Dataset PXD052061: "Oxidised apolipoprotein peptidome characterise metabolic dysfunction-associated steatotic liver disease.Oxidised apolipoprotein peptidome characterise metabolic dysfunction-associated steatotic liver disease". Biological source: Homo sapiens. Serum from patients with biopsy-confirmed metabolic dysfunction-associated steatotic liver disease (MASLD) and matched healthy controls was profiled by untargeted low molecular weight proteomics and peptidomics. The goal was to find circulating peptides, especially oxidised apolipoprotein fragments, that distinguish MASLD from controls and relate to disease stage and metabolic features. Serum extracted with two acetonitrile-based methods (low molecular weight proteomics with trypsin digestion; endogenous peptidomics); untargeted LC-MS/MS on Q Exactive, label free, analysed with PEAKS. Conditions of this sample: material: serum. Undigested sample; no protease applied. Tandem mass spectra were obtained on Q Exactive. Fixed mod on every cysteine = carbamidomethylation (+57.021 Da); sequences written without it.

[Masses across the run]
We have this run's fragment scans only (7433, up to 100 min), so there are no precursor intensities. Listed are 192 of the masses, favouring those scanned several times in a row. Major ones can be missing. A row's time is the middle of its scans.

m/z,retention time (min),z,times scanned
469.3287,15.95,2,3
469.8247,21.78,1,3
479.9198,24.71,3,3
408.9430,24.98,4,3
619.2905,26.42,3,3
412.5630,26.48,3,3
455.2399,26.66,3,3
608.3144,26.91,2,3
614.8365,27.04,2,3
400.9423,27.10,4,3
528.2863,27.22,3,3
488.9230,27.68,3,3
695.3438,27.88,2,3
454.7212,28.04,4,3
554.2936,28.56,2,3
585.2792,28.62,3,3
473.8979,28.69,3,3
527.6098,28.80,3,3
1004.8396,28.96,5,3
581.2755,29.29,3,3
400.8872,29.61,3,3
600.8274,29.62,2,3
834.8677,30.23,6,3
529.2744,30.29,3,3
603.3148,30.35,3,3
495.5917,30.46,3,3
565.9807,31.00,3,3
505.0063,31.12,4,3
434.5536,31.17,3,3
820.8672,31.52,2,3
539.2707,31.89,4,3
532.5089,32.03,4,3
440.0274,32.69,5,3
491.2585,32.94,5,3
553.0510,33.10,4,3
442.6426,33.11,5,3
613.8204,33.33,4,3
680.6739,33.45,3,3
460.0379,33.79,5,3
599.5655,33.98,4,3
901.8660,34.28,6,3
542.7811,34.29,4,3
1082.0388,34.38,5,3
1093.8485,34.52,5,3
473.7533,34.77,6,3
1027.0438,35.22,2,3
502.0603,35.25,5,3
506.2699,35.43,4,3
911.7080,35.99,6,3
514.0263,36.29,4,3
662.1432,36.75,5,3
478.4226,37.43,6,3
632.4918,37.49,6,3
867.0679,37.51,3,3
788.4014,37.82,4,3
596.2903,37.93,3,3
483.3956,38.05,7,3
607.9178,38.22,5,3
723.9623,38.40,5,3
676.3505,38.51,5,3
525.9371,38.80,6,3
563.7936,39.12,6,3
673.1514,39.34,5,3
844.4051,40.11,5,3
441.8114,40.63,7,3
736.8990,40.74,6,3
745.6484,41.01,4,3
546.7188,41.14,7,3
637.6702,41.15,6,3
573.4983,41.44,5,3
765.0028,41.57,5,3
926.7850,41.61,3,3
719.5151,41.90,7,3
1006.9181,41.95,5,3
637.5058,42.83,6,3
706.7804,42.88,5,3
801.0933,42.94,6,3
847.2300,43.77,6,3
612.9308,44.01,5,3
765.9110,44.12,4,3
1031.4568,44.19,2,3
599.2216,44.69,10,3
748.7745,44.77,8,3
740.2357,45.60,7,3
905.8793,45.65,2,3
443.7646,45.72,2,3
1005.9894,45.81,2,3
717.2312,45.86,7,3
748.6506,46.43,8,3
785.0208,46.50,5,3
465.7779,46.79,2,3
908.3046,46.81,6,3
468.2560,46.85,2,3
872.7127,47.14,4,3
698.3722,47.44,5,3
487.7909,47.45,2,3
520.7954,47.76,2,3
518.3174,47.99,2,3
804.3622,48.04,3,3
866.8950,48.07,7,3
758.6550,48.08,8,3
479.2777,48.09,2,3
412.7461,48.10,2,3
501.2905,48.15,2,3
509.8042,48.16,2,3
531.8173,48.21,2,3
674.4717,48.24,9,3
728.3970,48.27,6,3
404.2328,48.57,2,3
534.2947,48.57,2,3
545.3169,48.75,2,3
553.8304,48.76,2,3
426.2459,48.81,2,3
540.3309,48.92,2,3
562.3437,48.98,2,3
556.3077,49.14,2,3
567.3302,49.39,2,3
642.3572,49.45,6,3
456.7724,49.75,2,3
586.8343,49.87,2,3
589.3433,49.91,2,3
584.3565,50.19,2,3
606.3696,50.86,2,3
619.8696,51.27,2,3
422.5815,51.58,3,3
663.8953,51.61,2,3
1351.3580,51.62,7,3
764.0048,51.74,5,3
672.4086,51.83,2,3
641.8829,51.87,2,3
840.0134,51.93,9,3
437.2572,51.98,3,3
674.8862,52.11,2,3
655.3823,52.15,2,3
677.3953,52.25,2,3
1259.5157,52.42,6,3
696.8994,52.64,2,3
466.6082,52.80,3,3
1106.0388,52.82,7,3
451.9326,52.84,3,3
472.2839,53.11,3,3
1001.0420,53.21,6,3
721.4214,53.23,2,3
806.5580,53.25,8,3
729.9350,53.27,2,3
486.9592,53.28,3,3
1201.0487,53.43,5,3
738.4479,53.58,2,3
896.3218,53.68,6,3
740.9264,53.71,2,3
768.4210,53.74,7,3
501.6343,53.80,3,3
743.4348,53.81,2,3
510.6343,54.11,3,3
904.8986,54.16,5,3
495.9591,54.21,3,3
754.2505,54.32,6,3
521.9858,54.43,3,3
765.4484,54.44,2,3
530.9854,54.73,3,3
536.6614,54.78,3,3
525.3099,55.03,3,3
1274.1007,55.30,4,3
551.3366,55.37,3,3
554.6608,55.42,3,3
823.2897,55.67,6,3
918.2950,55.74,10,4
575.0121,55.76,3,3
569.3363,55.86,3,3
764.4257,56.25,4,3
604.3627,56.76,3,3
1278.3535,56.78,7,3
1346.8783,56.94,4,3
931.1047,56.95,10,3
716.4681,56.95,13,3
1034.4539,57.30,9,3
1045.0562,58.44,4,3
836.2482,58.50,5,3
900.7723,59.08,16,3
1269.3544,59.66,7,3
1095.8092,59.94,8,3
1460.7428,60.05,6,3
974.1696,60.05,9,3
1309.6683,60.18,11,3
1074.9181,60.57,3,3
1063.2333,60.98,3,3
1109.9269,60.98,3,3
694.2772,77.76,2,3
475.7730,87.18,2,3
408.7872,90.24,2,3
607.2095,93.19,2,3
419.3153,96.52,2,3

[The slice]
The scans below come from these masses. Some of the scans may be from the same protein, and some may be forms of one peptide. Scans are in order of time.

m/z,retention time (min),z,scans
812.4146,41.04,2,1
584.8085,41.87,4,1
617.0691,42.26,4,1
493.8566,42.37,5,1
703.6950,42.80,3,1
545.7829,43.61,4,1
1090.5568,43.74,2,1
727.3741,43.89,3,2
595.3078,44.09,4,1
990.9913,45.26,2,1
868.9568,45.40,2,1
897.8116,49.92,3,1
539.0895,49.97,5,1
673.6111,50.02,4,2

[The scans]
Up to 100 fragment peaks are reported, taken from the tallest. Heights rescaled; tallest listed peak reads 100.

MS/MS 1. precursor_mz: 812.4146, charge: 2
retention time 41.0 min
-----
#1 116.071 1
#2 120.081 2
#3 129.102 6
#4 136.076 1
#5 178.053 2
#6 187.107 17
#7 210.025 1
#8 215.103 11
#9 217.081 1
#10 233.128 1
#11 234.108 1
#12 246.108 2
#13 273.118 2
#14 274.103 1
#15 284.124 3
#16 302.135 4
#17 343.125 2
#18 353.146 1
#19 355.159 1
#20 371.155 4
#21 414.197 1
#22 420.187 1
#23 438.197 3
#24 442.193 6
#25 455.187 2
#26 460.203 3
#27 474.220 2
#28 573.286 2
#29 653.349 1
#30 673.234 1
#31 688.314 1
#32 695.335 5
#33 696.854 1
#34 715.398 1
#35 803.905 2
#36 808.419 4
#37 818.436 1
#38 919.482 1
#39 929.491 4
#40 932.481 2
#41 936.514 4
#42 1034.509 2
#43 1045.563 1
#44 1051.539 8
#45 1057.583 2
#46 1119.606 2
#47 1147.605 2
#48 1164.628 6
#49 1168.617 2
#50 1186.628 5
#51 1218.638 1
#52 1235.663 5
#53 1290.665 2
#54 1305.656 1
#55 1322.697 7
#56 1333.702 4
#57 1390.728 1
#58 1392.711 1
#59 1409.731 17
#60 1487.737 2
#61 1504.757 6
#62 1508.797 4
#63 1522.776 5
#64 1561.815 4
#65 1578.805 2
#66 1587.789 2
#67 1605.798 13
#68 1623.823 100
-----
Peak assignments: {"120.08": "F immonium", "187.11": "a2", "215.10": "b2", "217.08": "y2-NH3", "234.11": "y2", "246.11": "internal SSA", "273.12": "y3-H2O", "274.10": "y3-NH3", "284.12": "b3-H2O", "302.14": "b3", "371.16": "b4-H2O", "420.19": "y4-H2O", "438.20": "y4", "442.19": "b5-H2O", "460.20": "b5", "573.29": "b6", "688.31": "b7", "695.34": "y6", "696.85": "y13-NH3^2", "803.91": "parent-NH3^2", "808.42": "y7", "919.48": "y8-NH3", "929.49": "b9", "936.51": "y8", "1034.51": "y9-NH3", "1051.54": "y9", "1057.58": "b10", "1147.61": "y10-NH3", "1164.63": "y10", "1168.62": "b11-H2O", "1186.63": "b11", "1218.64": "y11-NH3", "1235.66": "y11", "1305.66": "y12-NH3", "1322.70": "y12", "1333.70": "b12", "1390.73": "b13", "1392.71": "y13-NH3", "1409.73": "y13", "1487.74": "b14-NH3", "1504.76": "b14", "1508.80": "y14", "1623.82": "parent"}
Call: DVSSALDKLKEFGNT (99%)

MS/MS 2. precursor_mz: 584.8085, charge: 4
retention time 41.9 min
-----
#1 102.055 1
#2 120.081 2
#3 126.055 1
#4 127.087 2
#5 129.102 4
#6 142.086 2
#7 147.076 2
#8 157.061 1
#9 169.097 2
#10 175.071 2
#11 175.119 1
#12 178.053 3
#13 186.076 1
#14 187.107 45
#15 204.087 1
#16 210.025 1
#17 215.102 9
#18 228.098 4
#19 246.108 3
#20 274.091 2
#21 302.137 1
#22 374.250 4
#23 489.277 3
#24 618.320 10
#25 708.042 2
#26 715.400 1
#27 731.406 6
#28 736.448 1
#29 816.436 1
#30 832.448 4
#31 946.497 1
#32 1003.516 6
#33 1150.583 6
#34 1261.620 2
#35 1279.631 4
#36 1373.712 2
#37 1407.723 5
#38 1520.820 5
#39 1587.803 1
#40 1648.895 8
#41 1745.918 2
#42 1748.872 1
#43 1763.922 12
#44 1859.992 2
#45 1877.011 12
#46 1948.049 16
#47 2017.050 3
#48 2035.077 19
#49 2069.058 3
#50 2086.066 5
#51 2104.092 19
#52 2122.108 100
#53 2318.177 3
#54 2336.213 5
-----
Relative to scan 1, the neutral mass is about 712.39 Da heavier. Shared peaks include scan 1's b2 and b3. Shifted by that mass: that scan's y2 to 946.50 (y8 here), y4 to 1150.58 (y10 here), y6 to 1407.72 (y12 here), y8 to 1648.90 (y14 here), y9 to 1763.92 (y15 here).
Peak assignments: {"102.06": "E immonium", "120.08": "F immonium", "147.08": "internal SS-CO", "157.06": "internal SS-H2O", "175.07": "internal SS", "175.12": "y1", "187.11": "a2", "215.10": "b2", "228.10": "internal SSA-H2O", "246.11": "internal SSA", "302.14": "b3", "374.25": "y3", "489.28": "y4", "618.32": "y5", "708.04": "y19^3", "731.41": "y6", "816.44": "y14-NH3^2", "832.45": "y7", "946.50": "y8", "1003.52": "y9", "1150.58": "y10", "1261.62": "y11-H2O", "1279.63": "y11", "1407.72": "y12", "1587.80": "b15-H2O", "1648.90": "y14", "1745.92": "y15-H2O", "1763.92": "y15", "1859.99": "y16-NH3", "1877.01": "y16", "1948.05": "y17", "2035.08": "y18", "2104.09": "y19-H2O", "2122.11": "y19", "2336.21": "parent"}
Call: DVSSALDKLKEFGNTLEDKAR (99%)

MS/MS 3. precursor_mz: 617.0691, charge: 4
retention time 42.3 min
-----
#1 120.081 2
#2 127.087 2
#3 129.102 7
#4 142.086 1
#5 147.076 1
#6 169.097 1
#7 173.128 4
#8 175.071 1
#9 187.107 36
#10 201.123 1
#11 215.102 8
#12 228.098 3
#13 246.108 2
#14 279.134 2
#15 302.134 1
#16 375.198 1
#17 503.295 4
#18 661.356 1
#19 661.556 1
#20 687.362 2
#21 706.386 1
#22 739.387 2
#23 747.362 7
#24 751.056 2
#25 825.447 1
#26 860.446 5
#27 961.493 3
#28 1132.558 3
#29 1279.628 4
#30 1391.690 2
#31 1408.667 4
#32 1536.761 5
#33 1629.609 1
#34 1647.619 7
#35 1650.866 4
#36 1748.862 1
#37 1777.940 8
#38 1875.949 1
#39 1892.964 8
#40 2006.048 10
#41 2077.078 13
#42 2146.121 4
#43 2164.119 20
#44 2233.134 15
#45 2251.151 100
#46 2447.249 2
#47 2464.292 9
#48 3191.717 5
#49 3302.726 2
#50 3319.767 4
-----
Relative to scan 2, the neutral mass is about 129.04 Da heavier. Recurring here: that scan's b2 and b3. Shifted by that mass: scan 2's y3 to 503.30 (y4 here), y5 to 747.36 (y6 here), y6 to 860.45 (y7 here), y7 to 961.49 (y8 here), y9 to 1132.56 (y10 here).
Peak assignments: {"120.08": "F immonium", "147.08": "internal SS-CO", "175.07": "internal SS", "187.11": "a2", "215.10": "b2", "228.10": "internal SSA-H2O", "246.11": "internal SSA", "302.13": "b3", "375.20": "y3", "503.30": "y4", "747.36": "y6", "751.06": "y20^3", "860.45": "y7", "961.49": "y8", "1132.56": "y10", "1279.63": "y11", "1408.67": "y12", "1536.76": "y13", "1777.94": "y15", "1875.95": "y16-NH3", "1892.96": "y16", "2006.05": "y17", "2077.08": "y18", "2146.12": "y19-H2O", "2164.12": "y19", "2233.13": "y20-H2O", "2251.15": "y20"}
Call: DVSSALDKLKEFGNTLEDKARE (99%)

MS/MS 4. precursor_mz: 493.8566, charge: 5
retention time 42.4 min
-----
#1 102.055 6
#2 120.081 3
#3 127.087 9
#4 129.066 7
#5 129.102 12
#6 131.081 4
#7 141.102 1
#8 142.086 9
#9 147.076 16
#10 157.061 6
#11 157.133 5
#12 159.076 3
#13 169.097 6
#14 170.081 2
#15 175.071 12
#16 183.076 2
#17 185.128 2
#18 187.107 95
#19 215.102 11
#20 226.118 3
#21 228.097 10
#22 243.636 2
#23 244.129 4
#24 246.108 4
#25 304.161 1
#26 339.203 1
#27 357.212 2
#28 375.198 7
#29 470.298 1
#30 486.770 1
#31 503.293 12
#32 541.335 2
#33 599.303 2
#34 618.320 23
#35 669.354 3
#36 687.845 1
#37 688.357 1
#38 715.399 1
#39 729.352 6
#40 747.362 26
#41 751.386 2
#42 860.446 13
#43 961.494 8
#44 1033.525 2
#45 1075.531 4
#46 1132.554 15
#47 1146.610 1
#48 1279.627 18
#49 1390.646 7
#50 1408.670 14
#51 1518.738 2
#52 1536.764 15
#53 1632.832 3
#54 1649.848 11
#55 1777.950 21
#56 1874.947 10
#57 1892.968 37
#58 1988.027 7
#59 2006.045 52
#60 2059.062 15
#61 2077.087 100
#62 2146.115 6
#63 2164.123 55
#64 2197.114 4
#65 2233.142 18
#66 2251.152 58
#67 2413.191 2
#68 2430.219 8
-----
Same neutral mass as scan 3, in a different charge state and at about the same time. The peaks in common include that scan's y12, y13, y15, y16, y17, y18, y19 and y20.
Peak assignments: {"102.06": "E immonium", "120.08": "F immonium", "131.08": "internal SA-CO", "147.08": "internal SS-CO", "157.06": "internal SS-H2O", "157.13": "internal AL-CO", "159.08": "internal SA", "175.07": "internal SS", "185.13": "internal AL", "187.11": "a2", "215.10": "b2", "228.10": "internal SSA-H2O", "243.64": "y4-NH3^2", "244.13": "internal DK", "246.11": "internal SSA", "304.16": "y2", "357.21": "internal LDK", "375.20": "y3", "470.30": "internal LDKL", "503.29": "y4", "618.32": "y5", "669.35": "y17^3", "729.35": "y6-H2O", "747.36": "y6", "860.45": "y7", "961.49": "y8", "1075.53": "y9", "1132.55": "y10", "1279.63": "y11", "1390.65": "y12-H2O", "1408.67": "y12", "1536.76": "y13", "1632.83": "y14-NH3", "1649.85": "y14", "1777.95": "y15", "1874.95": "y16-H2O", "1892.97": "y16", "1988.03": "y17-H2O", "2006.05": "y17", "2059.06": "y18-H2O", "2077.09": "y18", "2146.12": "y19-H2O", "2164.12": "y19", "2233.14": "y20-H2O", "2251.15": "y20"}
Call: DVSSALDKLKEFGNTLEDKARE (99%)

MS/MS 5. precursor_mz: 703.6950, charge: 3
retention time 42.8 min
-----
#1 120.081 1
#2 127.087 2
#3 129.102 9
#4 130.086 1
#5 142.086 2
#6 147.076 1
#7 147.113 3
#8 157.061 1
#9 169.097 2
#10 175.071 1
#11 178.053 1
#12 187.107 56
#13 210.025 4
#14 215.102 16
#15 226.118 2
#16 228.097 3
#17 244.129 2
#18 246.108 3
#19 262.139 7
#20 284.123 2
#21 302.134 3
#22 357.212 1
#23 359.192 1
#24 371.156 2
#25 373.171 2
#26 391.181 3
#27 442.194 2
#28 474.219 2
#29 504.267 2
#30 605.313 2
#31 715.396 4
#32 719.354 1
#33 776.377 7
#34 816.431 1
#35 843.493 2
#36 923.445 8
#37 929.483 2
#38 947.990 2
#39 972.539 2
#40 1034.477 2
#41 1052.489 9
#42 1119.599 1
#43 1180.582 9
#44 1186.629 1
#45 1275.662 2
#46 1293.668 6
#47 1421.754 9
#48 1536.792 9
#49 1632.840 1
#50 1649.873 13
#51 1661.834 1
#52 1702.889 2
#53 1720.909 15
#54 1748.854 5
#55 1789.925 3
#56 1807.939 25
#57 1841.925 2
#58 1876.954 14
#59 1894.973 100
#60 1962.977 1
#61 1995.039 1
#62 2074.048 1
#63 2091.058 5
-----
Compared with scan 2, this peptide measures about 227.14 Da lighter. The peaks in common include scan 2's b2 and b3. Shifted by that mass: that scan's y3 to 147.11 (y1 here), y4 to 262.14 (y2 here), y5 to 391.18 (y3 here), y6 to 504.27 (y4 here), y7 to 605.31 (y5 here).
Peak assignments: {"120.08": "F immonium", "129.10": "y1-H2O", "130.09": "y1-NH3", "147.08": "internal SS-CO", "147.11": "y1", "157.06": "internal SS-H2O", "175.07": "internal SS", "187.11": "a2", "215.10": "b2", "228.10": "internal SSA-H2O", "244.13": "y2-H2O", "246.11": "internal SSA", "262.14": "y2", "284.12": "b3-H2O", "302.13": "b3", "357.21": "internal LDK", "359.19": "internal SSAL", "371.16": "b4-H2O", "373.17": "y3-H2O", "391.18": "y3", "442.19": "b5-H2O", "504.27": "y4", "605.31": "y5", "719.35": "y6", "776.38": "y7", "816.43": "y14-H2O^2", "923.45": "y8", "947.99": "y17^2", "1034.48": "y9-H2O", "1052.49": "y9", "1180.58": "y10", "1186.63": "b11", "1275.66": "y11-H2O", "1293.67": "y11", "1421.75": "y12", "1536.79": "y13", "1632.84": "y14-NH3", "1649.87": "y14", "1702.89": "y15-H2O", "1720.91": "y15", "1789.93": "y16-H2O", "1807.94": "y16", "1876.95": "y17-H2O", "1894.97": "y17", "1962.98": "b18"}
Call: DVSSALDKLKEFGNTLEDK (99%)

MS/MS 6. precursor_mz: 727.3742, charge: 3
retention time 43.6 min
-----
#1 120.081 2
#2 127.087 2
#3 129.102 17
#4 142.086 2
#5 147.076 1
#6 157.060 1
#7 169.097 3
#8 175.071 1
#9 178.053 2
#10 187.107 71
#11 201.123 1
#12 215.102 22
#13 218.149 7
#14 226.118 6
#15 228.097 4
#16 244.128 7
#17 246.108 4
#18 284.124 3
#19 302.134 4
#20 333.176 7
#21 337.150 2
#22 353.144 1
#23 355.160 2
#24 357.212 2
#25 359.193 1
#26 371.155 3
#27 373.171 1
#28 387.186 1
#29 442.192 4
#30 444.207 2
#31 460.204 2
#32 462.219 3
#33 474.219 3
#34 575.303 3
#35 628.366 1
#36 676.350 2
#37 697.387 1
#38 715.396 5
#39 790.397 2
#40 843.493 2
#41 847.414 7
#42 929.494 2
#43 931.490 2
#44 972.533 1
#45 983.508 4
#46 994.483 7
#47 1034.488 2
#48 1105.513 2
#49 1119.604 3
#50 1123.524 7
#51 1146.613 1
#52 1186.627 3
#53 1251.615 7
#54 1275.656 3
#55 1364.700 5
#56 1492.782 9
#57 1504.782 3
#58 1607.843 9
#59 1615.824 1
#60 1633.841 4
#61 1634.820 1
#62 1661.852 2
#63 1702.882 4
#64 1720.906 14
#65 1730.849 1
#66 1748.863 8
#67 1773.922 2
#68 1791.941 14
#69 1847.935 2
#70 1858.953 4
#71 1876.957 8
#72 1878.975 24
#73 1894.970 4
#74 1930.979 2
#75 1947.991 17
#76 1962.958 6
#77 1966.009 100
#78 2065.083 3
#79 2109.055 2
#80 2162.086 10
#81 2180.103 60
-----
Compared with scan 5, this peptide measures about 71.04 Da heavier. Shared peaks include scan 5's b2, b3, b11 and b18. Shifted by that mass: that scan's y1 to 218.15 (y2 here), y2 to 333.18 (y3 here), y3 to 462.22 (y4 here), y4 to 575.30 (y5 here), y5 to 676.35 (y6 here).
Peak assignments: {"120.08": "F immonium", "147.08": "internal SS-CO", "157.06": "internal SS-H2O", "175.07": "internal SS", "187.11": "a2", "201.12": "y2-NH3", "215.10": "b2", "218.15": "y2", "228.10": "internal SSA-H2O", "244.13": "internal DK", "246.11": "internal SSA", "284.12": "b3-H2O", "302.13": "b3", "333.18": "y3", "355.16": "internal EDK-H2O", "357.21": "internal LDK", "359.19": "internal SSAL", "371.16": "b4-H2O", "373.17": "internal EDK", "387.19": "y7-NH3^2", "442.19": "b5-H2O", "444.21": "y4-H2O", "460.20": "b5", "462.22": "y4", "575.30": "y5", "676.35": "y6", "790.40": "y7", "847.41": "y8", "929.49": "b9", "983.51": "y18^2", "994.48": "y9", "1105.51": "y10-H2O", "1123.52": "y10", "1186.63": "b11", "1251.62": "y11", "1364.70": "y12", "1702.88": "y15-H2O", "1720.91": "y15", "1773.92": "y16-H2O", "1791.94": "y16", "1847.94": "b17", "1878.98": "y17", "1947.99": "y18-H2O", "1962.96": "b18", "1966.01": "y18", "2065.08": "y19", "2180.10": "parent"}
Call: DVSSALDKLKEFGNTLEDKA (99%)

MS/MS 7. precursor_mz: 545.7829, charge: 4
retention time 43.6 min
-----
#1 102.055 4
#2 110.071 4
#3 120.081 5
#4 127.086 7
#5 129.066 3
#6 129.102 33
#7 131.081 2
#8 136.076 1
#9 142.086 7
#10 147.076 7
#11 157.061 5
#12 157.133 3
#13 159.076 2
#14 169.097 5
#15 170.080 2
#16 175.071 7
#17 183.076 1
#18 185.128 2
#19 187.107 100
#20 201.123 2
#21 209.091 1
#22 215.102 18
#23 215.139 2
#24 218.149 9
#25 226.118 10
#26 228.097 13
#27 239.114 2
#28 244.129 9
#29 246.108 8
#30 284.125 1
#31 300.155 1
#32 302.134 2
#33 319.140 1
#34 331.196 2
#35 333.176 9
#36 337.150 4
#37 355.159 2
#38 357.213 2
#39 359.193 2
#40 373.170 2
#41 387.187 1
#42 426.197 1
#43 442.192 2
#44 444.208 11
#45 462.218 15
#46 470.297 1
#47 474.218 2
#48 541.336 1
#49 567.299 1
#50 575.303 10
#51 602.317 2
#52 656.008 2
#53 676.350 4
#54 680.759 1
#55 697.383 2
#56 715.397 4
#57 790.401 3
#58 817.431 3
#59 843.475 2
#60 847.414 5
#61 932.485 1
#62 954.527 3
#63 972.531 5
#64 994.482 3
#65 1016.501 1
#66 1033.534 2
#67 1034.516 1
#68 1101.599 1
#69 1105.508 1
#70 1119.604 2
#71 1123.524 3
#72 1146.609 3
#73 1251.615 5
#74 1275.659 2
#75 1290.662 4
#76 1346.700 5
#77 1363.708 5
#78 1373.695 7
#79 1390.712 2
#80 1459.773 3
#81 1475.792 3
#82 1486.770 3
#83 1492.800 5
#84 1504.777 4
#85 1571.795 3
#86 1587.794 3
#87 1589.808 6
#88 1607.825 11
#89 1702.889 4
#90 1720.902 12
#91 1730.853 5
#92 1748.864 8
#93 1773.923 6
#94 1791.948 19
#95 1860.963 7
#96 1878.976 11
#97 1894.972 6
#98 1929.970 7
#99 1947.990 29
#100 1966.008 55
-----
Same neutral mass as scan 6, at another charge and at about the same time. The peaks in common include that scan's y8, y9, y10, y11, y15, y16, y17 and y18.
Peak assignments: {"102.06": "E immonium", "120.08": "F immonium", "131.08": "internal SA-CO", "147.08": "internal SS-CO", "157.06": "internal SS-H2O", "157.13": "internal AL-CO", "159.08": "internal SA", "175.07": "internal SS", "185.13": "internal AL", "187.11": "a2", "201.12": "y2-NH3", "215.10": "b2", "215.14": "internal TL", "218.15": "y2", "228.10": "internal SSA-H2O", "244.13": "internal DK", "246.11": "internal SSA", "284.13": "b3-H2O", "300.16": "internal ALD", "302.13": "b3", "319.14": "internal FGN", "333.18": "y3", "355.16": "internal EDK-H2O", "357.21": "internal LDK", "359.19": "internal SSAL", "373.17": "internal EDK", "387.19": "y7-NH3^2", "442.19": "b5-H2O", "444.21": "y4-H2O", "462.22": "y4", "470.30": "internal LDKL", "575.30": "y5", "656.01": "y18^3", "676.35": "y6", "847.41": "y8", "994.48": "y9", "1105.51": "y10-H2O", "1123.52": "y10", "1251.62": "y11", "1346.70": "y12-H2O", "1373.70": "b13-NH3", "1390.71": "b13", "1492.80": "y13", "1587.79": "b15-H2O", "1589.81": "y14-H2O", "1607.83": "y14", "1702.89": "y15-H2O", "1720.90": "y15", "1773.92": "y16-H2O", "1791.95": "y16", "1860.96": "y17-H2O", "1878.98": "y17", "1947.99": "y18-H2O", "1966.01": "y18"}
Call: DVSSALDKLKEFGNTLEDKA (99%)

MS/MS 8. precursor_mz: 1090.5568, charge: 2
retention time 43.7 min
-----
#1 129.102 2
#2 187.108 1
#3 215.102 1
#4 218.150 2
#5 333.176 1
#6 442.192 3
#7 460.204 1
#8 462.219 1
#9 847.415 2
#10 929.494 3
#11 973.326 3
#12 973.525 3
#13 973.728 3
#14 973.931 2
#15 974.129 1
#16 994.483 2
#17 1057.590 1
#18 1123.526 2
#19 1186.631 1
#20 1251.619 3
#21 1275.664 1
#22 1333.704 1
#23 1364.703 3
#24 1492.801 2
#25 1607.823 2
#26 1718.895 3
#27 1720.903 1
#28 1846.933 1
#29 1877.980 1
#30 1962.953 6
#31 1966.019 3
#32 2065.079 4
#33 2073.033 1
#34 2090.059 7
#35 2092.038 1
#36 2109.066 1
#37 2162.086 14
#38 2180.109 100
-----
Same neutral mass as scan 6, at another charge and at about the same time. Shared peaks include scan 6's y8, y9, y10, y11, y12, y15, y18 and y19.
Peak assignments: {"187.11": "a2", "215.10": "b2", "218.15": "y2", "333.18": "y3", "442.19": "b5-H2O", "460.20": "b5", "462.22": "y4", "847.42": "y8", "929.49": "b9", "994.48": "y9", "1057.59": "b10", "1123.53": "y10", "1186.63": "b11", "1251.62": "y11", "1333.70": "b12", "1364.70": "y12", "1492.80": "y13", "1607.82": "y14", "1718.90": "b16", "1720.90": "y15", "1962.95": "b18", "1966.02": "y18", "2065.08": "y19", "2073.03": "b19-H2O", "2180.11": "parent"}
Call: DVSSALDKLKEFGNTLEDKA (99%)

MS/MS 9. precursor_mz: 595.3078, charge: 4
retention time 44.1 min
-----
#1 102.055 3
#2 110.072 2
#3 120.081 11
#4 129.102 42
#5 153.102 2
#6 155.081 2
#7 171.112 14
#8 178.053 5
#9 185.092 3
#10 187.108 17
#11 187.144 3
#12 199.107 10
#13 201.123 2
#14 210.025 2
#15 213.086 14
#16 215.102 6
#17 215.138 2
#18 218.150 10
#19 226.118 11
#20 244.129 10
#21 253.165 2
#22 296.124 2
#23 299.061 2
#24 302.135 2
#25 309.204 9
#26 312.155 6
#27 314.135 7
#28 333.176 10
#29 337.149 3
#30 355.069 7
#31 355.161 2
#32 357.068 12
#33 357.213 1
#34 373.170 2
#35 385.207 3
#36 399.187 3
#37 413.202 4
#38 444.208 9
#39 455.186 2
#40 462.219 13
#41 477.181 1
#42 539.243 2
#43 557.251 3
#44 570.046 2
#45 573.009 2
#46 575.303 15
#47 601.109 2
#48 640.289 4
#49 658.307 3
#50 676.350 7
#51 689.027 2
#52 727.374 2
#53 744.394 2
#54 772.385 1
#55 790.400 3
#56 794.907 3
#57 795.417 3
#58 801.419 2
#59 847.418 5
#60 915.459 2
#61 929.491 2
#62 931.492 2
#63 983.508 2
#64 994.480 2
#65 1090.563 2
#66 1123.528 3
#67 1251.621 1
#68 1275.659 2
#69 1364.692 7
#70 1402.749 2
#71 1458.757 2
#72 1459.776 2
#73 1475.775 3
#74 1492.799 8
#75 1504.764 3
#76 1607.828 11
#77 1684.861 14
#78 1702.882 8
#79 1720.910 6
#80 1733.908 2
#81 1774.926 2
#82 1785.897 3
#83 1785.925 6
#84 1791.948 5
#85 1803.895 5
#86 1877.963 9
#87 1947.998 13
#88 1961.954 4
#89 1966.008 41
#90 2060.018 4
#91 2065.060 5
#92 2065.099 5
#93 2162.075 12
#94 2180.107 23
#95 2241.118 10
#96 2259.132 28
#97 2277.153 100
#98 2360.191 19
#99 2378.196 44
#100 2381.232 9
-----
Against scan 7, this peptide measures about 198.10 Da heavier. The peaks in common include that scan's y9, y10, y11, y13, y14, y15, y16 and y18. Shifted by that mass: scan 7's b2 to 413.20 (b4 here).
Peak assignments: {"102.06": "E immonium", "120.08": "F immonium", "171.11": "a2", "185.09": "internal PD-CO", "187.11": "internal VS", "187.14": "internal TL-CO", "199.11": "b2", "201.12": "y2-NH3", "213.09": "internal PD", "215.10": "internal DV", "215.14": "internal TL", "218.15": "y2", "244.13": "internal DK", "296.12": "b3-H2O", "302.14": "internal DVS", "312.16": "internal PDV", "314.14": "b3", "333.18": "y3", "355.16": "internal EDK-H2O", "357.21": "internal LDK", "373.17": "internal EDK", "385.21": "a4", "399.19": "internal PDVS", "413.20": "b4", "444.21": "y4-H2O", "462.22": "y4", "570.05": "y21^4", "575.30": "y5", "640.29": "b7-H2O", "658.31": "b7", "676.35": "y6", "689.03": "y19^3", "727.37": "y20^3", "772.39": "y7-H2O", "790.40": "y7", "794.91": "b15^2", "795.42": "y14-H2O^2", "847.42": "y8", "983.51": "y18^2", "994.48": "y9", "1090.56": "y20^2", "1123.53": "y10", "1251.62": "y11", "1364.69": "y12", "1475.78": "y13-NH3", "1492.80": "y13", "1607.83": "y14", "1684.86": "b16-H2O", "1720.91": "y15", "1774.93": "y16-NH3", "1785.90": "b17-H2O", "1791.95": "y16", "1948.00": "y18-H2O", "1966.01": "y18", "2180.11": "y20", "2259.13": "y21-H2O", "2277.15": "y21", "2378.20": "parent"}
Call: TPDVSSALDKLKEFGNTLEDKA (99%)

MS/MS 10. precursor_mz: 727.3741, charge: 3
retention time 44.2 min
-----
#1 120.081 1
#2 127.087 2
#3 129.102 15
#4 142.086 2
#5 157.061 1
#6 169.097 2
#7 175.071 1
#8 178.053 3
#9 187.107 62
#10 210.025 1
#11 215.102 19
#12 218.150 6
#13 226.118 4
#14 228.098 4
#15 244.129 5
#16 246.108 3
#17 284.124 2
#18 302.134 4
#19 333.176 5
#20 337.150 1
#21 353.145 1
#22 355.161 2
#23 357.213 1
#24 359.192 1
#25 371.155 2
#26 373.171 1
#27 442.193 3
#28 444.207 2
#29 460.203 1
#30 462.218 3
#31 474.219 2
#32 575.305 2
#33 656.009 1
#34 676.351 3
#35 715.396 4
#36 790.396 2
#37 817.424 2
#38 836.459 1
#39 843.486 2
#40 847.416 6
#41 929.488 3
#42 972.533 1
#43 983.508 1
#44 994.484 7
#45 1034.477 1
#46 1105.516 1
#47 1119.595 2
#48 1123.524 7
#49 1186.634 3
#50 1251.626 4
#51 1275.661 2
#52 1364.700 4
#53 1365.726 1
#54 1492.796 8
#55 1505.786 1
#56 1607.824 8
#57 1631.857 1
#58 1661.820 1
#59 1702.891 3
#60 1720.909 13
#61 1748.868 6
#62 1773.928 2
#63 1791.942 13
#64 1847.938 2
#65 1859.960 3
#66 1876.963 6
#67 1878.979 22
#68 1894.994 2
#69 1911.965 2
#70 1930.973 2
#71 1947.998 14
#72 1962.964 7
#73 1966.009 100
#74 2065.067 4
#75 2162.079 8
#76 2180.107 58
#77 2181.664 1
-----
Same precursor as scan 6. The peaks in common include scan 6's y11, y12, y15, y16, y17, y18, y18^2 and y19.
Peak assignments: {"120.08": "F immonium", "157.06": "internal SS-H2O", "175.07": "internal SS", "187.11": "a2", "215.10": "b2", "218.15": "y2", "228.10": "internal SSA-H2O", "244.13": "internal DK", "246.11": "internal SSA", "284.12": "b3-H2O", "302.13": "b3", "333.18": "y3", "355.16": "internal EDK-H2O", "357.21": "internal LDK", "359.19": "internal SSAL", "371.16": "b4-H2O", "373.17": "internal EDK", "442.19": "b5-H2O", "444.21": "y4-H2O", "460.20": "b5", "462.22": "y4", "575.31": "y5", "656.01": "y18^3", "676.35": "y6", "790.40": "y7", "847.42": "y8", "929.49": "b9", "983.51": "y18^2", "994.48": "y9", "1105.52": "y10-H2O", "1123.52": "y10", "1186.63": "b11", "1251.63": "y11", "1364.70": "y12", "1492.80": "y13", "1607.82": "y14", "1702.89": "y15-H2O", "1720.91": "y15", "1773.93": "y16-H2O", "1791.94": "y16", "1847.94": "b17", "1878.98": "y17", "1948.00": "y18-H2O", "1962.96": "b18", "1966.01": "y18", "2065.07": "y19", "2180.11": "parent"}
Call: DVSSALDKLKEFGNTLEDKA (99%)

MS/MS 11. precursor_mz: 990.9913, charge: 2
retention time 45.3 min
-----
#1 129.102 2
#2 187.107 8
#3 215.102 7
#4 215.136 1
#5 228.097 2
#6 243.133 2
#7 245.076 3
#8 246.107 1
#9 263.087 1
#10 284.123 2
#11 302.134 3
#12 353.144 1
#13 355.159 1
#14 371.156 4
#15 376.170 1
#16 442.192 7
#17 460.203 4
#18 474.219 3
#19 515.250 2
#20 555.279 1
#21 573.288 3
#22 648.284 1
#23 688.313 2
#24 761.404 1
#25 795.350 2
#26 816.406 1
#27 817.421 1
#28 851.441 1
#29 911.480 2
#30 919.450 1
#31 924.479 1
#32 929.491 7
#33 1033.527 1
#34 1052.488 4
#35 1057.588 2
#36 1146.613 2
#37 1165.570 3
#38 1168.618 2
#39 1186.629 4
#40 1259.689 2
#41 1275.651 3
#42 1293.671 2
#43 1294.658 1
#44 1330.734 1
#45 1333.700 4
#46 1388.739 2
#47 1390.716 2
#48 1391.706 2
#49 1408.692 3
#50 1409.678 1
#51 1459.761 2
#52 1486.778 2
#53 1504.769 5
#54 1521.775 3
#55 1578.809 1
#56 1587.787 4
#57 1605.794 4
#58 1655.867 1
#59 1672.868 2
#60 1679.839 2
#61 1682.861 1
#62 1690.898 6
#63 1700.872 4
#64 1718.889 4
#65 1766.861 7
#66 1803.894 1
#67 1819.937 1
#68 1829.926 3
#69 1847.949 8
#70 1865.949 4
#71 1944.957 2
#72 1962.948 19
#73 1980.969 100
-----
Relative to scan 5, this peptide measures about 128.10 Da lighter. Recurring here: that scan's b2, b3 and b11. Moved by the same mass: scan 5's y3 to 263.09 (y2 here), y4 to 376.17 (y3 here), y7 to 648.28 (y6 here), y8 to 795.35 (y7 here), y10 to 1052.49 (y9 here).
Peak assignments: {"187.11": "a2", "215.10": "b2", "215.14": "internal TL", "228.10": "internal SSA-H2O", "243.13": "internal LE", "245.08": "y2-H2O", "246.11": "internal SSA", "263.09": "y2", "284.12": "b3-H2O", "302.13": "b3", "371.16": "b4-H2O", "376.17": "y3", "442.19": "b5-H2O", "460.20": "b5", "555.28": "b6-H2O", "573.29": "b6", "648.28": "y6", "688.31": "b7", "795.35": "y7", "816.41": "b8", "851.44": "b16-NH3^2", "911.48": "b9-H2O", "924.48": "b17^2", "929.49": "b9", "1052.49": "y9", "1057.59": "b10", "1165.57": "y10", "1168.62": "b11-H2O", "1186.63": "b11", "1275.65": "y11-H2O", "1293.67": "y11", "1333.70": "b12", "1390.72": "b13", "1408.69": "y12", "1504.77": "b14", "1521.78": "y13", "1587.79": "b15-H2O", "1605.79": "b15", "1679.84": "y15", "1690.90": "a16", "1700.87": "b16-H2O", "1718.89": "b16", "1766.86": "y16", "1819.94": "a17", "1829.93": "b17-H2O", "1847.95": "b17", "1865.95": "y17", "1980.97": "parent"}
Call: DVSSALDKLKEFGNTLED (99%)

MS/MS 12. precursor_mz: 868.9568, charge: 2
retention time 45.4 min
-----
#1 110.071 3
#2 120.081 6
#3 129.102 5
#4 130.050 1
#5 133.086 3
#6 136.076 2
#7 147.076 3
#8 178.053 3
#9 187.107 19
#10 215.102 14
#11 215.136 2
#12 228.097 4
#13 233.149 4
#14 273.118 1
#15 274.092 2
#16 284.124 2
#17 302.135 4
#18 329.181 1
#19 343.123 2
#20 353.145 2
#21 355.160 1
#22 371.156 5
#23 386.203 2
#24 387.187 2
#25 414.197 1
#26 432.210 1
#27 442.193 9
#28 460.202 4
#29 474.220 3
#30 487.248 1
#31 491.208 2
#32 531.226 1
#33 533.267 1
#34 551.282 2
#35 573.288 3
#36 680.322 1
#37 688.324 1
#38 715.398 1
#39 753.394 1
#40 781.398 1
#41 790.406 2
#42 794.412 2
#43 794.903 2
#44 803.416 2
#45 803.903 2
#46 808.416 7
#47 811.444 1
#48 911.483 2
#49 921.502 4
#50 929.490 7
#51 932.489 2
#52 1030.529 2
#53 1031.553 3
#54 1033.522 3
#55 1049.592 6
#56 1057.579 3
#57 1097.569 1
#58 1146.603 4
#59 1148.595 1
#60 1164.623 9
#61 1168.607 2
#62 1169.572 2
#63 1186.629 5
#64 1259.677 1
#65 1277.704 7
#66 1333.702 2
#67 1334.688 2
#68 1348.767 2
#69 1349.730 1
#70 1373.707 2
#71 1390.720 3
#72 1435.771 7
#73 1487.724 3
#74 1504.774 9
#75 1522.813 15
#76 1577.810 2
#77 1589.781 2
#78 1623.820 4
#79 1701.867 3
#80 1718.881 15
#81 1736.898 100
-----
Against scan 1, this peptide measures about 113.08 Da heavier. The peaks in common include scan 1's b6, b7, b9, b10, b11, b12, b13 and b14. Moved by the same mass: that scan's y4 to 551.28 (y5 here), y6 to 808.42 (y7 here), y7 to 921.50 (y8 here), y8 to 1049.59 (y9 here), y9 to 1164.62 (y10 here).
Peak assignments: {"120.08": "F immonium", "187.11": "a2", "215.10": "b2", "215.14": "y2-H2O", "233.15": "y2", "273.12": "internal GNT", "284.12": "b3-H2O", "302.14": "b3", "329.18": "y3-H2O", "371.16": "b4-H2O", "386.20": "y4-H2O", "387.19": "y4-NH3", "432.21": "a5", "442.19": "b5-H2O", "460.20": "b5", "533.27": "y5-H2O", "551.28": "y5", "573.29": "b6", "680.32": "y6", "688.32": "b7", "753.39": "y14-NH3^2", "790.41": "y7-H2O", "794.41": "b15-H2O^2", "794.90": "b15-NH3^2", "803.42": "b15^2", "808.42": "y7", "811.44": "y15^2", "911.48": "b9-H2O", "921.50": "y8", "929.49": "b9", "1049.59": "y9", "1057.58": "b10", "1146.60": "y10-H2O", "1164.62": "y10", "1168.61": "b11-H2O", "1186.63": "b11", "1259.68": "y11-H2O", "1277.70": "y11", "1333.70": "b12", "1348.77": "y12", "1373.71": "b13-NH3", "1390.72": "b13", "1435.77": "y13", "1487.72": "b14-NH3", "1504.77": "b14", "1522.81": "y14", "1736.90": "parent"}
Call: DVSSALDKLKEFGNTL (99%)

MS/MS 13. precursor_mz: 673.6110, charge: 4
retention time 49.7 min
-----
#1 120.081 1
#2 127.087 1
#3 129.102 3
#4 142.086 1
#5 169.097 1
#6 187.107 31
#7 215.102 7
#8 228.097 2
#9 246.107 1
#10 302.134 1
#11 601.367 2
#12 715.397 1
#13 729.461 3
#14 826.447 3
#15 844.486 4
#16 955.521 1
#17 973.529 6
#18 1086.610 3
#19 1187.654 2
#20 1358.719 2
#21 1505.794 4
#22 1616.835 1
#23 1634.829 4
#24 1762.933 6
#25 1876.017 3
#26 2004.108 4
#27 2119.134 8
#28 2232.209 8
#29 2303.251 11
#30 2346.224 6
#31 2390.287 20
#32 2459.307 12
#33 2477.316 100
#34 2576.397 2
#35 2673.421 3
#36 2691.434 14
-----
Against scan 3, the neutral mass is about 226.17 Da heavier. Shared peaks include scan 3's b2 and b3. Moved by the same mass: scan 3's y3 to 601.37 (y5 here), y4 to 729.46 (y6 here), y6 to 973.53 (y8 here), y7 to 1086.61 (y9 here), y8 to 1187.65 (y10 here).
Peak assignments: {"120.08": "F immonium", "187.11": "a2", "215.10": "b2", "228.10": "internal SSA-H2O", "246.11": "internal SSA", "302.13": "b3", "601.37": "y5", "729.46": "y6", "826.45": "y22^3", "844.49": "y7", "955.52": "y8-H2O", "973.53": "y8", "1086.61": "y9", "1187.65": "y10", "1358.72": "y12", "1505.79": "y13", "1616.84": "y14-H2O", "1634.83": "y14", "1762.93": "y15", "1876.02": "y16", "2004.11": "y17", "2119.13": "y18", "2232.21": "y19", "2303.25": "y20", "2390.29": "y21", "2459.31": "y22-H2O", "2477.32": "y22", "2576.40": "y23"}
Call: DVSSALDKLKEFGNTLEDKARELI (99%)

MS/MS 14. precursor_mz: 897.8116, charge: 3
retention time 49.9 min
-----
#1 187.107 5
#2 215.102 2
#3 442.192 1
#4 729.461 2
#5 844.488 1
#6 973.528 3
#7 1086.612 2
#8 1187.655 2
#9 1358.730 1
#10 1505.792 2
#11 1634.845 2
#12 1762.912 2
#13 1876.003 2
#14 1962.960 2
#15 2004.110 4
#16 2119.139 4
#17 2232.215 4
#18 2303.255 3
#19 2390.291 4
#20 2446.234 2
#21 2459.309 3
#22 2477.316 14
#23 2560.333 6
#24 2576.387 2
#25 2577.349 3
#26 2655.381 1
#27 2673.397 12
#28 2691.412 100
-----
Same neutral mass as scan 13, at another charge and at about the same time. Shared peaks include that scan's y16, y17, y18, y19, y20, y21, y22 and y23.
Peak assignments: {"187.11": "a2", "215.10": "b2", "442.19": "b5-H2O", "729.46": "y6", "844.49": "y7", "973.53": "y8", "1086.61": "y9", "1187.66": "y10", "1358.73": "y12", "1505.79": "y13", "1634.85": "y14", "1876.00": "y16", "1962.96": "b18", "2004.11": "y17", "2119.14": "y18", "2232.22": "y19", "2303.26": "y20", "2390.29": "y21", "2459.31": "y22-H2O", "2477.32": "y22", "2560.33": "b23", "2576.39": "y23", "2691.41": "parent"}
Call: DVSSALDKLKEFGNTLEDKARELI (99%)

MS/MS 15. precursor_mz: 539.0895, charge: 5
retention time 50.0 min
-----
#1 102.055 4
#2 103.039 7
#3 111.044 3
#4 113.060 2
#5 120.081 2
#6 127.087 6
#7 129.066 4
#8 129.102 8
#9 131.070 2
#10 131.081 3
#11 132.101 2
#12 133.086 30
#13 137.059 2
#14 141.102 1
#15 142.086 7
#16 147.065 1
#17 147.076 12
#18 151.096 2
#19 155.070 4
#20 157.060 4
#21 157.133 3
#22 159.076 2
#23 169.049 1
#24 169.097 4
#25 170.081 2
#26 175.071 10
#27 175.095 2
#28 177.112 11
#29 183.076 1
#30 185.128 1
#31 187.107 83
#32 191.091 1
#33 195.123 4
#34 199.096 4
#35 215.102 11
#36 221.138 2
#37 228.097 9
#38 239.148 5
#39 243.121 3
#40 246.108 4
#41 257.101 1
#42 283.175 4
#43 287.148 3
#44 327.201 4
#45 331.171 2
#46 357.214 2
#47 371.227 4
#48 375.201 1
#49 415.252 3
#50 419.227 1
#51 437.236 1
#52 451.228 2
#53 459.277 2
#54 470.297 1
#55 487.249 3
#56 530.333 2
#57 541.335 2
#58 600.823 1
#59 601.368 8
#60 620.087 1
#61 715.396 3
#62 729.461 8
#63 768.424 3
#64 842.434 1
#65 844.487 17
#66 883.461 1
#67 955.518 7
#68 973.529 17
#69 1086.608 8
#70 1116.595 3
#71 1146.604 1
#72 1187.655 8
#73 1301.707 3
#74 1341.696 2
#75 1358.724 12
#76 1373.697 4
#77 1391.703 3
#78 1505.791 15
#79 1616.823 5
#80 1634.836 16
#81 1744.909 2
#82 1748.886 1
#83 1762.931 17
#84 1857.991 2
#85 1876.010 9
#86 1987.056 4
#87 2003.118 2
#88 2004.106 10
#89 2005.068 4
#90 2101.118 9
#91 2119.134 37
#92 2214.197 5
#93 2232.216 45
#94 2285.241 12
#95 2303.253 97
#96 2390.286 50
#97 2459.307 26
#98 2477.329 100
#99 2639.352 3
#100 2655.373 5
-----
Same neutral mass as scan 14, in a different charge state and at about the same time. The peaks in common include scan 14's y14, y16, y17, y18, y19, y20, y21 and y22.
Peak assignments: {"102.06": "E immonium", "120.08": "F immonium", "131.08": "internal SA-CO", "132.10": "y1", "147.08": "internal SS-CO", "157.06": "internal SS-H2O", "157.13": "internal AL-CO", "159.08": "internal SA", "175.07": "internal SS", "185.13": "internal AL", "187.11": "a2", "215.10": "b2", "228.10": "internal SSA-H2O", "246.11": "internal SSA", "357.21": "internal LDK", "371.23": "internal LKE", "470.30": "internal LDKL", "530.33": "y4", "601.37": "y5", "729.46": "y6", "768.42": "y20^3", "844.49": "y7", "955.52": "y8-H2O", "973.53": "y8", "1086.61": "y9", "1187.66": "y10", "1301.71": "y11", "1341.70": "y12-NH3", "1358.72": "y12", "1373.70": "b13-NH3", "1505.79": "y13", "1616.82": "y14-H2O", "1634.84": "y14", "1744.91": "y15-H2O", "1762.93": "y15", "1857.99": "y16-H2O", "1876.01": "y16", "2004.11": "y17", "2101.12": "y18-H2O", "2119.13": "y18", "2214.20": "y19-H2O", "2232.22": "y19", "2285.24": "y20-H2O", "2303.25": "y20", "2390.29": "y21", "2459.31": "y22-H2O", "2477.33": "y22"}
Call: DVSSALDKLKEFGNTLEDKARELI (98%)

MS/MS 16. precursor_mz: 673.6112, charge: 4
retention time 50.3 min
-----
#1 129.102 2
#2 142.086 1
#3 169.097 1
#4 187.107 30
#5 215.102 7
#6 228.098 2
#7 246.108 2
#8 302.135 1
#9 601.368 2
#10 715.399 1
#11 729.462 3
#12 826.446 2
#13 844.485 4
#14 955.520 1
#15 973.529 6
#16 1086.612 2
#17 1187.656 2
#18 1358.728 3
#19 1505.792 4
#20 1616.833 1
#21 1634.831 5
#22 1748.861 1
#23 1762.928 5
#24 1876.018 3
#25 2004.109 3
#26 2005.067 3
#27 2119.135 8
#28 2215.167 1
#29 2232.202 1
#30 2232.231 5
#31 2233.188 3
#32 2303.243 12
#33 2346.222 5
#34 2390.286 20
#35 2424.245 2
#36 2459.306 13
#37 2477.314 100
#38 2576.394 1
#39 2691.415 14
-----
The same precursor as scan 13. The peaks in common include that scan's y17, y18, y19, y20, y21, y22, y22^3 and y23.
Peak assignments: {"187.11": "a2", "215.10": "b2", "228.10": "internal SSA-H2O", "246.11": "internal SSA", "302.14": "b3", "601.37": "y5", "729.46": "y6", "826.45": "y22^3", "844.49": "y7", "955.52": "y8-H2O", "973.53": "y8", "1086.61": "y9", "1187.66": "y10", "1358.73": "y12", "1505.79": "y13", "1616.83": "y14-H2O", "1634.83": "y14", "1762.93": "y15", "1876.02": "y16", "2004.11": "y17", "2119.14": "y18", "2215.17": "y19-NH3", "2232.23": "y19", "2303.24": "y20", "2390.29": "y21", "2459.31": "y22-H2O", "2477.31": "y22", "2576.39": "y23", "2691.42": "parent"}
Call: DVSSALDKLKEFGNTLEDKARELI (99%)

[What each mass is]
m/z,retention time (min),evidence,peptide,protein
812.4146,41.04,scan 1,DVSSALDKLKEFGNT,APOC1
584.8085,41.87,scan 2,DVSSALDKLKEFGNTLEDKAR,APOC1
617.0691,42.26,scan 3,DVSSALDKLKEFGNTLEDKARE,APOC1
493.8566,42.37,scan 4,DVSSALDKLKEFGNTLEDKARE,APOC1
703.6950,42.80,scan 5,DVSSALDKLKEFGNTLEDK,APOC1
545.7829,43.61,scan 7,DVSSALDKLKEFGNTLEDKA,APOC1
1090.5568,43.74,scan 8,DVSSALDKLKEFGNTLEDKA,APOC1
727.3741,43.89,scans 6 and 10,DVSSALDKLKEFGNTLEDKA,APOC1
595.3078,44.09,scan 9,TPDVSSALDKLKEFGNTLEDKA,APOC1
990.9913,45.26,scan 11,DVSSALDKLKEFGNTLED,APOC1
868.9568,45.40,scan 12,DVSSALDKLKEFGNTL,APOC1
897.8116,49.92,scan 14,DVSSALDKLKEFGNTLEDKARELI,APOC1
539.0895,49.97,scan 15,DVSSALDKLKEFGNTLEDKARELI,APOC1
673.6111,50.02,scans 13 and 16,DVSSALDKLKEFGNTLEDKARELI,APOC1

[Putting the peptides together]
- Scans 1, 2, 3, 4, 5, 6, 7, 8, 9, 10, 11, 12, 13, 14, 15 and 16: 9 peptides of Apolipoprotein C-I (APOC1, P02654). These scans cover residues 27-52 of its 83 residues.